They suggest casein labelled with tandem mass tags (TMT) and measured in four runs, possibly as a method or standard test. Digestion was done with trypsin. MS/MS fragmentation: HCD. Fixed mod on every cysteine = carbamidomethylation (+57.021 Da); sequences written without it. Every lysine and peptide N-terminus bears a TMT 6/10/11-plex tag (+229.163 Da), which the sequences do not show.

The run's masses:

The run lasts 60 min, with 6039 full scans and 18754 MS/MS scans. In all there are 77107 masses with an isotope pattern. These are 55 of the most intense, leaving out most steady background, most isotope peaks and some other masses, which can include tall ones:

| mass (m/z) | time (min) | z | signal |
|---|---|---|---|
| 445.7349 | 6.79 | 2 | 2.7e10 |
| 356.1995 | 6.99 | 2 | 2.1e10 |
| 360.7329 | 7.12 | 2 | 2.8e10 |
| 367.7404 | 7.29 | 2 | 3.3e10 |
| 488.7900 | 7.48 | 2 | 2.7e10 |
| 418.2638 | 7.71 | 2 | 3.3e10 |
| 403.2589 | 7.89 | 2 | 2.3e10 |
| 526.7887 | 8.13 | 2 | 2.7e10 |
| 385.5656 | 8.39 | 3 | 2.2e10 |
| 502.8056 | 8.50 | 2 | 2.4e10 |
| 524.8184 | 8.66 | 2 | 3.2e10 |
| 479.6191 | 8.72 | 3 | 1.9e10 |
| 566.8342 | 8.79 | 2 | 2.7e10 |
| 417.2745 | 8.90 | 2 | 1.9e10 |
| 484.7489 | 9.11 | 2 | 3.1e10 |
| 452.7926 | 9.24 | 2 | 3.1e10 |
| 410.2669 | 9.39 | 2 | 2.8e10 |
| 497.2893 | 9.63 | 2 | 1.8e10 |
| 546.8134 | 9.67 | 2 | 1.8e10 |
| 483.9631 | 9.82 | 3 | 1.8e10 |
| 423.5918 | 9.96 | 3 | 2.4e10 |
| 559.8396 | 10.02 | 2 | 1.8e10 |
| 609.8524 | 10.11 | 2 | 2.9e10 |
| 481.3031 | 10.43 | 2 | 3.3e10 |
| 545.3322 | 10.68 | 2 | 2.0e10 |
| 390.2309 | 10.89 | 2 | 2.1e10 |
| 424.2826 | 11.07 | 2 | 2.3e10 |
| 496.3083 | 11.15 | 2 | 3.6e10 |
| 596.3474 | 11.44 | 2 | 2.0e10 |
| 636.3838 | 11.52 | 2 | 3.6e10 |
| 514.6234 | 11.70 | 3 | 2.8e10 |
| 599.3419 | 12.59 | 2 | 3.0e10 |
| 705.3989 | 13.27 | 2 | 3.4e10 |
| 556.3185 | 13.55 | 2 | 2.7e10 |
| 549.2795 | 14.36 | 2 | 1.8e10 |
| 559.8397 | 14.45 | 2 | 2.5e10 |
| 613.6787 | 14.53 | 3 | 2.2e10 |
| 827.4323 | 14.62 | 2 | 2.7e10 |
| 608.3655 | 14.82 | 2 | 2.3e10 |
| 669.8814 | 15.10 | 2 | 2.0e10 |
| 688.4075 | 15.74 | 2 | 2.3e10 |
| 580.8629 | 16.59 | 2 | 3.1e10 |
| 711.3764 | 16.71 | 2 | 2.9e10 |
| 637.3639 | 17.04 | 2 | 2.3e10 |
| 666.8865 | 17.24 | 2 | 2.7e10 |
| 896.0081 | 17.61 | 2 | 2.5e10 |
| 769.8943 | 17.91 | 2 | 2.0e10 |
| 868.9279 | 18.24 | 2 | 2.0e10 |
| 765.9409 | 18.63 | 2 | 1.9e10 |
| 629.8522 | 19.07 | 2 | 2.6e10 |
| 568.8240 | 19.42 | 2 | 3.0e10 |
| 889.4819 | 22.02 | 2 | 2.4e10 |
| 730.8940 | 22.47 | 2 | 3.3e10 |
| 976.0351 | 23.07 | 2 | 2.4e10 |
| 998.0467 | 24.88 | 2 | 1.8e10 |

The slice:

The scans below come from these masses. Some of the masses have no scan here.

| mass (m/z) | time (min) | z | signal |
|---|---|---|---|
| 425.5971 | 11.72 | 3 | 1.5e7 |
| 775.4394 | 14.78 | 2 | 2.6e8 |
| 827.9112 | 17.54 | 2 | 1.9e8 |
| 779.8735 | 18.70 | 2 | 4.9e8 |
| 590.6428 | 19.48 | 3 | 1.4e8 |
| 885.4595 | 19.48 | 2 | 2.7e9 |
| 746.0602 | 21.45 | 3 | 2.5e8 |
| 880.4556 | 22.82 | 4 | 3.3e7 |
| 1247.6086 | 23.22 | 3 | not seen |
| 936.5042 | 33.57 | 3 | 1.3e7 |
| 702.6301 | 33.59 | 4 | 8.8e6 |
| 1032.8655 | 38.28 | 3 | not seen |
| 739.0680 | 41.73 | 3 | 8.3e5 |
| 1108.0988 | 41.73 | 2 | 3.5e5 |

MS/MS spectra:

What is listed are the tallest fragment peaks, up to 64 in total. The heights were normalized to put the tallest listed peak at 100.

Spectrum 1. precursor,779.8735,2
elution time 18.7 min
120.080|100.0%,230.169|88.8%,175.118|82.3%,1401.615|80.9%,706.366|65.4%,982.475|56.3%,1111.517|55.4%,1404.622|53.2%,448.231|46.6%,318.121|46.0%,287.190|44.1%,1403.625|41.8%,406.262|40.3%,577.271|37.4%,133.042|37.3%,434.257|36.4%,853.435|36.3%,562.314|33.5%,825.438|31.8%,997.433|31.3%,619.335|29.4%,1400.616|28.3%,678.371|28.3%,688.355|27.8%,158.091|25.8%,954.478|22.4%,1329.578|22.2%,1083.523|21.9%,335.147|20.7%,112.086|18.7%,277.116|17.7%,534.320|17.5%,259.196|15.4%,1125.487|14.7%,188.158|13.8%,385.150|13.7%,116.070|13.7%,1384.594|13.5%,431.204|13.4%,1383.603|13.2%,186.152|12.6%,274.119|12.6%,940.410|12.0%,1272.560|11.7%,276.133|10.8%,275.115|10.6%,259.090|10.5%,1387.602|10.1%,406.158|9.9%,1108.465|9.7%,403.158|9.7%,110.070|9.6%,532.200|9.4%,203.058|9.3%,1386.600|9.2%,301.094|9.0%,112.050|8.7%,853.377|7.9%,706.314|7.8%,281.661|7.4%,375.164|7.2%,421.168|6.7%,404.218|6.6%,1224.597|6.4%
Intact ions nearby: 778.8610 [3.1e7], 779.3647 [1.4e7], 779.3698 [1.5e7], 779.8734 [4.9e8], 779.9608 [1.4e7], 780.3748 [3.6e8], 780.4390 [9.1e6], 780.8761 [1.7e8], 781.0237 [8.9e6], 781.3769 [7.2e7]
Possible sequences:
* GFQGSFEELCR (prob. 0.99)
Peak assignments: 112.086 [Imm-R-NH3], 120.080 [Imm-F], 133.042 [Imm-C(cam)], 158.091 [y(1)-NH3], 175.118 [y(1)], 230.169 [tag ion], 259.090 [internal-EE], 259.196 [a(1)], 274.119 [internal-LC], 276.133 [internal-FQ], 277.116 [internal-FE], 287.190 [b(1)], 318.121 [y(2)-NH3], 335.147 [y(2)], 406.158 [internal-FEE], 406.262 [a(2)], 421.168 [internal-GSFE], 431.204 [y(3)-NH3], 434.257 [b(2)], 448.231 [y(3)], 532.200 [internal-EELC], 534.320 [a(3)], 562.314 [b(3)], 577.271 [y(4)], 619.335 [b(4)], 678.371 [a(5)], 688.355 [b(5)-H2O], 706.314 [y(5)], 706.366 [b(5)], 825.438 [a(6)], 853.377 [y(6)], 853.435 [b(6)], 940.410 [y(7)], 954.478 [a(7)], 982.475 [b(7)], 997.433 [y(8)], 1083.523 [a(8)], 1108.465 [y(9)-NH3], 1111.517 [b(8)], 1125.487 [y(9)], 1224.597 [b(9)], 1272.560 [y(10)]

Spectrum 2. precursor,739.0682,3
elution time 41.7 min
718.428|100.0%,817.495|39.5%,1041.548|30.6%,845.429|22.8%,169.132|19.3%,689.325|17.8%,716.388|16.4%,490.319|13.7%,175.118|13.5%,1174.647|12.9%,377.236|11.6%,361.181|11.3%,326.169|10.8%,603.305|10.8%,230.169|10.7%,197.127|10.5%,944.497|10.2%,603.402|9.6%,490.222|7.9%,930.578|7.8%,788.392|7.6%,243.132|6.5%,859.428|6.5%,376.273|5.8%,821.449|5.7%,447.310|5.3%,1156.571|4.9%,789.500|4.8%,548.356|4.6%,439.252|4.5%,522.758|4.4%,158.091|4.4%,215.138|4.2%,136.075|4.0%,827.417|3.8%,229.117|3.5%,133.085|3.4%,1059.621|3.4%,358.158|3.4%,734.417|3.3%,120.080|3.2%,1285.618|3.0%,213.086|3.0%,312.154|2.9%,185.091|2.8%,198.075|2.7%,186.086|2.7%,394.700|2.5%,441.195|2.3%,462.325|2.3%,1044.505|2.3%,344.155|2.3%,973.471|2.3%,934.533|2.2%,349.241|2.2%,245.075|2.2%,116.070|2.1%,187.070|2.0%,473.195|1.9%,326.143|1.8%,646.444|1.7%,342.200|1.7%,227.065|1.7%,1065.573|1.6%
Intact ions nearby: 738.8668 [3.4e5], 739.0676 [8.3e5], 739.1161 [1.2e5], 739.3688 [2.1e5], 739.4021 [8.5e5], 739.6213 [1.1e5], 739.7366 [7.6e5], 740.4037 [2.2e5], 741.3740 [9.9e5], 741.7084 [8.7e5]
Possible sequences:
* FLLDVLEDPVELIEGER (prob. 0.99)
Peak assignments: 120.080 [Imm-F], 158.091 [y(1)-NH3], 169.132 [internal-PV-CO], 175.118 [y(1)], 185.091 [internal-DP-CO], 187.070 [internal-EG], 197.127 [internal-PV], 213.086 [internal-DP], 215.138 [internal-LE-CO], 227.065 [internal-ED-H2O], 229.117 [internal-LD], 230.169 [tag ion], 243.132 [internal-LE], 245.075 [internal-ED], 312.154 [internal-DPV], 326.169 [internal-PVE], 342.200 [internal-LLD], 344.155 [y(3)-NH3], 349.241 [a(1)], 358.158 [internal-LED], 361.181 [y(3)], 377.236 [b(1)], 439.252 [internal-PVEL], 441.195 [internal-EDPV], 462.325 [a(2)], 473.195 [y(4)-NH3], 490.222 [y(4)], 490.319 [b(2)], 603.305 [y(5)], 603.402 [b(3)], 716.388 [y(6)], 718.428 [b(4)], 789.500 [a(5)], 817.495 [b(5)], 827.417 [y(7)-H2O], 845.429 [y(7)], 930.578 [b(6)], 944.497 [y(8)], 1041.548 [y(9)], 1059.621 [b(7)], 1156.571 [y(10)], 1174.647 [b(8)], 1285.618 [y(11)]

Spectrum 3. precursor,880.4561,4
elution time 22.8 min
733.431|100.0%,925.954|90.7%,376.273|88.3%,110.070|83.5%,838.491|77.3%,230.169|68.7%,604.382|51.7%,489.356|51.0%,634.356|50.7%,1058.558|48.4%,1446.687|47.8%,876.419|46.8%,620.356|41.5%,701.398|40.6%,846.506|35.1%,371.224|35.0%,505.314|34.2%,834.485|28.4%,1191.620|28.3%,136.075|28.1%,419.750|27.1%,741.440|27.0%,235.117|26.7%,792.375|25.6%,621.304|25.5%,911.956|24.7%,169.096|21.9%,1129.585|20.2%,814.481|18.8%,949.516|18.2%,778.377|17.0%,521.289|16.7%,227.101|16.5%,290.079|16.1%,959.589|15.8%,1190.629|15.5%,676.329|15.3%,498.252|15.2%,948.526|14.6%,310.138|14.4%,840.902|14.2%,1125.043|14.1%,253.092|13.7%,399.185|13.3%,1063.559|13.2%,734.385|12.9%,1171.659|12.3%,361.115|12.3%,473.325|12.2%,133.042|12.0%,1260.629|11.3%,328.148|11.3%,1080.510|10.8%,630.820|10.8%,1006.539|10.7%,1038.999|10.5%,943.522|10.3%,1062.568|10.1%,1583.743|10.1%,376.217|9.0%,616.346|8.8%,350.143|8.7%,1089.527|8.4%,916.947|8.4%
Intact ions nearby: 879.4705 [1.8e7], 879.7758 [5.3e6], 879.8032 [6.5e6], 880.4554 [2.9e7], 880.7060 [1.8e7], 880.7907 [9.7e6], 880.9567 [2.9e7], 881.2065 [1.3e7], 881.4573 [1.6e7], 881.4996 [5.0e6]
Possible sequences:
* LGTAEIEDAMADHPAVPETAVIGYPHDIK (prob. 0.99)
Peak assignments: 110.070 [Imm-H], 136.075 [Imm-Y], 169.096 [internal-PA], 227.101 [internal-PE], 230.169 [tag ion], 235.117 [internal-HP], 253.092 [internal-DH], 310.138 [internal-PET-H2O], 328.148 [internal-PET], 350.143 [internal-DHP], 371.224 [y(4) 2+], 376.273 [y(1)], 399.185 [internal-PETA], 419.750 [y(5) 2+], 473.325 [a(3)], 489.356 [y(2)], 498.252 [internal-PETAV], 604.382 [y(3)], 701.398 [b(5)], 741.440 [y(4)], 792.375 [b(13) 2+], 814.481 [b(6)], 838.491 [y(5)], 840.902 [b(14) 2+], 876.419 [b(15) 2+], 916.947 [b(16)-H2O 2+], 925.954 [b(16) 2+], 943.522 [b(7)], 1038.999 [b(18) 2+], 1080.510 [b(19)-H2O 2+], 1089.527 [b(19) 2+], 1125.043 [b(20) 2+], 1129.585 [b(9)], 1171.659 [y(8)], 1260.629 [b(10)], 1446.687 [b(12)], 1583.743 [b(13)]
Probably co-isolated: YQVITNGGQCEAELIVEEK [z=3] - 505.314 [y(2)], 521.289 [b(2)], 620.356 [b(3)], 634.356 [y(3)], 834.485 [b(5)], 846.506 [y(5)], 948.526 [b(6)], 959.589 [y(6)], 1062.568 [b(8)], 1190.629 [b(9)]

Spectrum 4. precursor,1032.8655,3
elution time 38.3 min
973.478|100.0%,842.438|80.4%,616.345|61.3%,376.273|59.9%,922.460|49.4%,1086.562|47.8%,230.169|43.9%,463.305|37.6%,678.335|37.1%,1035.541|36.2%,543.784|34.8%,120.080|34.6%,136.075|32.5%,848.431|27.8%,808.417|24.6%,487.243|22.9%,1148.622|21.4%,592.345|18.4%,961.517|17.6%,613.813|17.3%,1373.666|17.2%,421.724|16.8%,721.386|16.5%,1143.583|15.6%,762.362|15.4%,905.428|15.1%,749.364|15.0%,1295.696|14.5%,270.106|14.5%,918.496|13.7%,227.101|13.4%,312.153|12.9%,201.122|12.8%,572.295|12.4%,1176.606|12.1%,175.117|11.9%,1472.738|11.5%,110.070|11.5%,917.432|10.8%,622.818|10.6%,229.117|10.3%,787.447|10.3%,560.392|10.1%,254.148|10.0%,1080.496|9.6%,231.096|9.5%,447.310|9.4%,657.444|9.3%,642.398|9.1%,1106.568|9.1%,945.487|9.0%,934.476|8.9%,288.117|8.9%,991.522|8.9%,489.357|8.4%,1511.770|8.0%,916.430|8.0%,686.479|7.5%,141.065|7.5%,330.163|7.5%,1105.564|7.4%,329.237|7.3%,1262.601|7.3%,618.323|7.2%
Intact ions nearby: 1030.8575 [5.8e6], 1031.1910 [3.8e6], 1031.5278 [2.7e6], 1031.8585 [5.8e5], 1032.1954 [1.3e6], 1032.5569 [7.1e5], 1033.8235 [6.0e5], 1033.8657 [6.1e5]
Possible sequences:
* VTGEPEMIGTEVISEFLINSEESK (prob. 0.99)
Peak assignments: 120.080 [Imm-F], 201.122 [internal-IS], 227.101 [internal-EP], 229.117 [internal-EV], 230.169 [tag ion], 231.096 [internal-TE], 270.106 [internal-TGE-H2O], 288.117 [internal-TGE], 312.153 [internal-TEV-H2O], 329.237 [b(1)], 330.163 [internal-TEV], 376.273 [y(1)], 463.305 [y(2)], 592.345 [y(3)], 616.345 [b(4)], 721.386 [y(4)], 808.417 [y(5)], 842.438 [b(6)], 905.428 [y(6)-NH3], 922.460 [y(6)], 945.487 [a(7)], 973.478 [b(7)], 1035.541 [y(7)], 1086.562 [b(8)], 1143.583 [b(9)], 1148.622 [y(8)], 1295.696 [y(9)], 1373.666 [b(11)], 1472.738 [b(12)], 1511.770 [y(11)]

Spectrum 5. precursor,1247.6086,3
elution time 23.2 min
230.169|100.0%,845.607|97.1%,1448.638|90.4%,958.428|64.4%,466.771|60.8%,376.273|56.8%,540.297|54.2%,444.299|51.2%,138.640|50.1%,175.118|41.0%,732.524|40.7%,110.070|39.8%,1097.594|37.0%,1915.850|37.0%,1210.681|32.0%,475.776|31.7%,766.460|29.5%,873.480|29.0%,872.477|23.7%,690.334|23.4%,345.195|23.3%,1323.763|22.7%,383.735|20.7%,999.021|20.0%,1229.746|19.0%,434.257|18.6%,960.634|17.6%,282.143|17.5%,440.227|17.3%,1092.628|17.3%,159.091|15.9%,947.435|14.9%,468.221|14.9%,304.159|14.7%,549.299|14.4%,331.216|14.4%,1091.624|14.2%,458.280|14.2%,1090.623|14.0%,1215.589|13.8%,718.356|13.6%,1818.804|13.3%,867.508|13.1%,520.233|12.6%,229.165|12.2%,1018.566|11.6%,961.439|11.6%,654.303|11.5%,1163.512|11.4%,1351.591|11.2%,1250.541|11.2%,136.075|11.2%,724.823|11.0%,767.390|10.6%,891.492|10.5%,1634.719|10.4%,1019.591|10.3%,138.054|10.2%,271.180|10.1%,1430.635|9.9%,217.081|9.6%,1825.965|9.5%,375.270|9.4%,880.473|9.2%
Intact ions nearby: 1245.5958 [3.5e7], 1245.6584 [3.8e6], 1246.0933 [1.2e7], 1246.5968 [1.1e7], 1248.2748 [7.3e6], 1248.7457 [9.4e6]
Possible sequences:
* TLPPQTTELLSESQAPPSWPTSSEQEGLSEER (prob. 0.99)
Peak assignments: 159.091 [Imm-W], 175.118 [y(1)], 230.169 [tag ion], 282.143 [internal-PPS], 304.159 [y(2)], 331.216 [b(1)], 444.299 [b(2)], 468.221 [internal-PPSW], 520.233 [y(4)], 654.303 [internal-PPQTTE], 690.334 [y(6)], 724.823 [y(13) 2+], 766.460 [b(5)], 867.508 [b(6)], 947.435 [y(8)], 958.428 [y(17) 2+], 1097.594 [b(8)], 1163.512 [y(10)], 1210.681 [b(9)], 1250.541 [y(11)], 1323.763 [b(10)], 1351.591 [y(12)], 1430.635 [y(13)-H2O], 1448.638 [y(13)], 1634.719 [y(14)], 1818.804 [y(16)], 1825.965 [b(15)], 1915.850 [y(17)]

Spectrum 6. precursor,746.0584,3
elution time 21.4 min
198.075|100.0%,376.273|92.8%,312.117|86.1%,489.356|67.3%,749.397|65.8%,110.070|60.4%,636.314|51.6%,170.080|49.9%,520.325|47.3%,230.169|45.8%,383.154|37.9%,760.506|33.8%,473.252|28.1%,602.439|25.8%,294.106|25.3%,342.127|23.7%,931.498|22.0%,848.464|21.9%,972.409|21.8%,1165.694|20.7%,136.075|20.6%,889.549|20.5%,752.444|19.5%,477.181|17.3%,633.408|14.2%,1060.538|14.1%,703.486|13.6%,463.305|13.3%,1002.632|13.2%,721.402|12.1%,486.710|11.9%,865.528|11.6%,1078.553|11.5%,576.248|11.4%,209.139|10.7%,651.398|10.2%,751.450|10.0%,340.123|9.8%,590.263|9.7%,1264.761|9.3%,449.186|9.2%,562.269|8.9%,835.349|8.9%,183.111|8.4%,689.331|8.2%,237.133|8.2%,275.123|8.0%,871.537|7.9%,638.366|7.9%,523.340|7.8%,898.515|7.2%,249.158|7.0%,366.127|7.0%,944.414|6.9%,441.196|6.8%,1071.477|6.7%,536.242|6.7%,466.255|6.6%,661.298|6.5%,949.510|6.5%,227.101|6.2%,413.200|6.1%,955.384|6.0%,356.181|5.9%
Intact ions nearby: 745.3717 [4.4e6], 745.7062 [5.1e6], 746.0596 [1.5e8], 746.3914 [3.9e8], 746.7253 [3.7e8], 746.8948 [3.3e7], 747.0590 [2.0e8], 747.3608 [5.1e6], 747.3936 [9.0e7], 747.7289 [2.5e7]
Possible sequences: unidentified

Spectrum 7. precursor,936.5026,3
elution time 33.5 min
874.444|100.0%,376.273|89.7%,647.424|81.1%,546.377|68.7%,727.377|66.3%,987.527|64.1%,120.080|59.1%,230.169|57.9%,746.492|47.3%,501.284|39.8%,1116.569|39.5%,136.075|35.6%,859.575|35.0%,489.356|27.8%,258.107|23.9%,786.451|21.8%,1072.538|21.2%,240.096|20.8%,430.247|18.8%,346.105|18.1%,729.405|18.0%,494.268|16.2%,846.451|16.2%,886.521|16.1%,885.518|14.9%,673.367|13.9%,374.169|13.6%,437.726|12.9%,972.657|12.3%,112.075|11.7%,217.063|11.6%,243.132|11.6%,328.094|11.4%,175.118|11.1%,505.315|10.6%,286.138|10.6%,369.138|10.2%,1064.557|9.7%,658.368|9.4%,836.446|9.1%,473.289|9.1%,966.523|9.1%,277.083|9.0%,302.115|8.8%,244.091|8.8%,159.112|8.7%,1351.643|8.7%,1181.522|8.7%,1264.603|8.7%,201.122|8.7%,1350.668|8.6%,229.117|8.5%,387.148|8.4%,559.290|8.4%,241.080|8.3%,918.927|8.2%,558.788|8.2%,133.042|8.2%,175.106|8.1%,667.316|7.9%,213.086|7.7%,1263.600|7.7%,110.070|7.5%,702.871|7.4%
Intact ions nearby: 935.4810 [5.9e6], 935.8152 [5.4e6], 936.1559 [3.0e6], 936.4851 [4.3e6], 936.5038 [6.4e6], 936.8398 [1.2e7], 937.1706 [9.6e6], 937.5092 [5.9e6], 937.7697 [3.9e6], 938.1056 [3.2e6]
Possible sequences:
* AEAPEFIEM[+15.9949]SVEQEILVTGIK (prob. 0.99)
Peak assignments: 120.080 [Imm-F], 201.122 [internal-VT], 229.117 [internal-VE], 230.169 [tag ion], 240.096 [internal-EQ-H2O], 243.132 [internal-IE], 258.107 [internal-EQ], 277.083 [internal-EM[+15.9949]], 369.138 [internal-EQE-H2O], 374.169 [internal-PEF], 376.273 [y(1)], 387.148 [internal-EQE], 430.247 [b(2)], 473.289 [a(3)], 489.356 [y(2)], 501.284 [b(3)], 546.377 [y(3)], 647.424 [y(4)], 727.377 [b(5)], 746.492 [y(5)], 846.451 [a(6)], 859.575 [y(6)], 874.444 [b(6)], 972.657 [y(7)], 987.527 [b(7)], 1116.569 [b(8)], 1263.600 [b(9)], 1264.603 [b(9) isotope]

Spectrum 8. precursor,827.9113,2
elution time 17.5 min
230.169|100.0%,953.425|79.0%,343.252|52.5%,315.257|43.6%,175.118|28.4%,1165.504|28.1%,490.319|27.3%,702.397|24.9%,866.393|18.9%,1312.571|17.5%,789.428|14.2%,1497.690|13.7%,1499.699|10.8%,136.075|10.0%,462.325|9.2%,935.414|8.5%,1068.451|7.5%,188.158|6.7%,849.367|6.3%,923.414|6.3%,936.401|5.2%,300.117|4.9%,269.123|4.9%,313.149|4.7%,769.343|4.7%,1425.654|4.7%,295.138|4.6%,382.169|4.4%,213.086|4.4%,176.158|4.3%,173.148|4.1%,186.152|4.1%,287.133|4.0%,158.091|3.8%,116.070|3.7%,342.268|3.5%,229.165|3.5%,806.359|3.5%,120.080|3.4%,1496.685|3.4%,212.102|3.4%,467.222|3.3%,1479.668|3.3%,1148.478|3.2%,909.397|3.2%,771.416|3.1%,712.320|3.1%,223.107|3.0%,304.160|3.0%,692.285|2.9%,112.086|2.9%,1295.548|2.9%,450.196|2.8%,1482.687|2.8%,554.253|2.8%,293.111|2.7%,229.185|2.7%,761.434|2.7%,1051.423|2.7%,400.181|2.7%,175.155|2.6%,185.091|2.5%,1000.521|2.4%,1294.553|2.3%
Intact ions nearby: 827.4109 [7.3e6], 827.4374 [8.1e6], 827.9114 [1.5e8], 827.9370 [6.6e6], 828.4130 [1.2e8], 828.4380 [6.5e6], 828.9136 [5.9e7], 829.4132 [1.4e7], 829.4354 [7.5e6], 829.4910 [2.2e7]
Possible sequences:
* IFPDSPGGTSYER (prob. 0.99)
Peak assignments: 112.086 [Imm-R-NH3], 120.080 [Imm-F], 136.075 [Imm-Y], 158.091 [y(1)-NH3], 175.118 [y(1)], 185.091 [internal-SP], 212.102 [internal-PGG], 213.086 [internal-PD], 230.169 [tag ion], 287.133 [y(2)-NH3], 293.111 [internal-YE], 300.117 [internal-PDS], 304.160 [y(2)], 313.149 [internal-PGGT], 315.257 [a(1)], 343.252 [b(1)], 400.181 [internal-PGGTS], 450.196 [y(3)-NH3], 462.325 [a(2)], 467.222 [y(3)], 490.319 [b(2)], 554.253 [y(4)], 702.397 [b(4)], 712.320 [y(6)], 761.434 [a(5)], 769.343 [y(7)], 771.416 [b(5)-H2O], 789.428 [b(5)], 849.367 [y(8)-NH3], 866.393 [y(8)], 935.414 [y(9)-H2O], 936.401 [y(9)-NH3], 953.425 [y(9)], 1000.521 [b(8)], 1051.423 [y(10)-NH3], 1068.451 [y(10)], 1148.478 [y(11)-NH3], 1165.504 [y(11)], 1294.553 [y(12)-H2O], 1295.548 [y(12)-NH3], 1312.571 [y(12)]

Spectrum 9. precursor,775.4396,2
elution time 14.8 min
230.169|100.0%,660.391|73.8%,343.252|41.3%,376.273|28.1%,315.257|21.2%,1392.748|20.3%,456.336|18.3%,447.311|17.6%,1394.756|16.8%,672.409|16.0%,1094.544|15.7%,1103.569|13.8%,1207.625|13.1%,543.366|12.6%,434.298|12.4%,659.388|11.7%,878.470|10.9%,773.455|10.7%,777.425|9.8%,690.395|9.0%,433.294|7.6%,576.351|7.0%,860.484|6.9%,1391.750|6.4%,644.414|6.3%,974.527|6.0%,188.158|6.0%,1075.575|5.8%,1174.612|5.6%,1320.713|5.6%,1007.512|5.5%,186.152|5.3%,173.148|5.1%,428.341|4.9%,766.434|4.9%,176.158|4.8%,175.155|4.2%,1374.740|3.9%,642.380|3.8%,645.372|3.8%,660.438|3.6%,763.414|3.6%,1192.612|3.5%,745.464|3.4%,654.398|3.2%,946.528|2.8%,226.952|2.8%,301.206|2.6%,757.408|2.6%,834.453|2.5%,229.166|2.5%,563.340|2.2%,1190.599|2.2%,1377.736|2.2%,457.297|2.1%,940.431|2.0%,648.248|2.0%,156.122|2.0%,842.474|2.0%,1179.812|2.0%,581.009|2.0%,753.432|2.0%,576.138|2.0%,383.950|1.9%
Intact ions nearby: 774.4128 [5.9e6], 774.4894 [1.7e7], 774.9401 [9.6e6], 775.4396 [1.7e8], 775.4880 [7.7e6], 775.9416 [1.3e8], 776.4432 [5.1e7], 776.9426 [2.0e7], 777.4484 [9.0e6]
Possible sequences:
* LLSETSNEAK (prob. 0.99)
Peak assignments: 230.169 [tag ion], 315.257 [a(1)], 343.252 [b(1)], 376.273 [y(1)], 428.341 [a(2)], 447.311 [y(2)], 456.336 [b(2)], 543.366 [b(3)], 576.351 [y(3)], 644.414 [a(4)], 654.398 [b(4)-H2O], 672.409 [b(4)], 690.395 [y(4)], 745.464 [a(5)], 766.434 [precursor-H2O 2+], 773.455 [b(5)], 777.425 [y(5)], 842.474 [b(6)-H2O], 860.484 [b(6)], 878.470 [y(6)], 946.528 [a(7)], 974.527 [b(7)], 1007.512 [y(7)], 1075.575 [a(8)], 1094.544 [y(8)], 1103.569 [b(8)], 1174.612 [b(9)], 1190.599 [y(9)-NH3], 1207.625 [y(9)]

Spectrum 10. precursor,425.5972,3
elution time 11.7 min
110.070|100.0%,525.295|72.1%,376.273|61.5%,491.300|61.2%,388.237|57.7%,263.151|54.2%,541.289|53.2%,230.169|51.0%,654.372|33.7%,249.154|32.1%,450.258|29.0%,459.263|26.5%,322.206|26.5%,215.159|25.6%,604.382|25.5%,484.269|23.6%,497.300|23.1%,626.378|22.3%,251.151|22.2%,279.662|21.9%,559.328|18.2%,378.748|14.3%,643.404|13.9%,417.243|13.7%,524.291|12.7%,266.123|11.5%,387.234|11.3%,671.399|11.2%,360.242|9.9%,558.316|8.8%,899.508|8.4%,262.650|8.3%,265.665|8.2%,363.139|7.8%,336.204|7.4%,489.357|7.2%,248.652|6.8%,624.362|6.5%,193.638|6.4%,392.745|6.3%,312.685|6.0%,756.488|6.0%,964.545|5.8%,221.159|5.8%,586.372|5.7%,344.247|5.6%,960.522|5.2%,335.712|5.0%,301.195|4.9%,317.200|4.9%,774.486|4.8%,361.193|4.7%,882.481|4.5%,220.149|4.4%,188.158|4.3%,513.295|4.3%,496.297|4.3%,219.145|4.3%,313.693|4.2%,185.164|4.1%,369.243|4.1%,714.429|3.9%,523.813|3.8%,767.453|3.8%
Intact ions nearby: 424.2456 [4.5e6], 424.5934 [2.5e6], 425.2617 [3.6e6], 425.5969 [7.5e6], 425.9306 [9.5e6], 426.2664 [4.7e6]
Possible sequences:
* RDGIIDK (prob. 0.99)
Peak assignments: 193.638 [b(1) 2+], 230.169 [tag ion], 251.151 [b(2) 2+], 279.662 [b(3) 2+], 336.204 [b(4) 2+], 376.273 [y(1)], 392.745 [b(5) 2+], 450.258 [b(6) 2+], 484.269 [b(2)-NH3], 491.300 [y(2)], 541.289 [b(3)-NH3], 558.316 [b(3)], 586.372 [y(3)-H2O], 604.382 [y(3)], 643.404 [a(4)], 654.372 [b(4)-NH3], 671.399 [b(4)], 767.453 [b(5)-NH3], 774.486 [y(5)], 882.481 [b(6)-NH3], 899.508 [b(6)]

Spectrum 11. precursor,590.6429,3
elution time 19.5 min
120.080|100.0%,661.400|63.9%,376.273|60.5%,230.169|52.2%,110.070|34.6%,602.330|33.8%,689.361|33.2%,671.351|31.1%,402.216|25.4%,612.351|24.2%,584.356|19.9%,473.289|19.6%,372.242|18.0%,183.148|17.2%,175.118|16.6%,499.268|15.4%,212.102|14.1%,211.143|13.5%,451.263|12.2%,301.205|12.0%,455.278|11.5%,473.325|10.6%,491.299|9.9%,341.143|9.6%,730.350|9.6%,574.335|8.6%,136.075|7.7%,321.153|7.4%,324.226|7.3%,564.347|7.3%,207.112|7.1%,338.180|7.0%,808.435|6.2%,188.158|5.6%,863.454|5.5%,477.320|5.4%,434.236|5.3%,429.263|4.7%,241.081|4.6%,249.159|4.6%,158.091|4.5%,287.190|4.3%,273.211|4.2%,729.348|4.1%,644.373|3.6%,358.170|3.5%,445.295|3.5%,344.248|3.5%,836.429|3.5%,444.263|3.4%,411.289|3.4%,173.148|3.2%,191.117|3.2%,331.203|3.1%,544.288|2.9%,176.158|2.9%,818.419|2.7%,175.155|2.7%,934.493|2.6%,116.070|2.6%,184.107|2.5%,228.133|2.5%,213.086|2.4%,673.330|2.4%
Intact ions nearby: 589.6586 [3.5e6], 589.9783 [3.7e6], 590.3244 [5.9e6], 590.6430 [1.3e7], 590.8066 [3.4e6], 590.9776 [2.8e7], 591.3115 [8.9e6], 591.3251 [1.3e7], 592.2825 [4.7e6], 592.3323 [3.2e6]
Possible sequences:
* AATESFASDPILYR (prob. 0.99)
Peak assignments: 120.080 [Imm-F], 136.075 [Imm-Y], 158.091 [y(1)-NH3], 175.118 [y(1)], 183.148 [internal-PI-CO], 211.143 [internal-PI], 213.086 [internal-DP], 230.169 [tag ion], 273.211 [a(1)], 301.205 [b(1)], 321.153 [y(2)-NH3], 324.226 [internal-PIL], 331.203 [y(5) 2+], 338.180 [y(2)], 344.248 [a(2)], 372.242 [b(2)], 434.236 [y(3)-NH3], 445.295 [a(3)], 451.263 [y(3)], 455.278 [b(3)-H2O], 473.289 [b(3)], 564.347 [y(4)], 574.335 [a(4)], 602.330 [b(4)], 644.373 [y(5)-NH3], 661.400 [y(5)], 671.351 [b(5)-H2O], 689.361 [b(5)], 808.435 [a(6)], 818.419 [b(6)-H2O], 836.429 [b(6)], 863.454 [y(7)], 934.493 [y(8)]

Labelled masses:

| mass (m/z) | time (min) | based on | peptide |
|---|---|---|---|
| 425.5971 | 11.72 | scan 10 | RDGIIDK |
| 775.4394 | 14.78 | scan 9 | LLSETSNEAK |
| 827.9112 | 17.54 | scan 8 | IFPDSPGGTSYER |
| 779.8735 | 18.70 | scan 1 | GFQGSFEELCR |
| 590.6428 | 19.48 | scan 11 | AATESFASDPILYR |
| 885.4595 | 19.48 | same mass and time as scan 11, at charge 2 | AATESFASDPILYR |
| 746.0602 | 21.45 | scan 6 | unknown |
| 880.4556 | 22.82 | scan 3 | LGTAEIEDAMADHPAVPETAVIGYPHDIK |
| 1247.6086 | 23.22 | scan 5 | TLPPQTTELLSESQAPPSWPTSSEQEGLSEER |
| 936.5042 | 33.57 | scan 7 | AEAPEFIEM[+15.9949]SVEQEILVTGIK |
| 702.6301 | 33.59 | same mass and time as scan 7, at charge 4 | AEAPEFIEM[+15.9949]SVEQEILVTGIK |
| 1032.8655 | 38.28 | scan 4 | VTGEPEMIGTEVISEFLINSEESK |
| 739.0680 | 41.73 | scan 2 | FLLDVLEDPVELIEGER |
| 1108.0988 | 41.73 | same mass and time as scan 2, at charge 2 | FLLDVLEDPVELIEGER |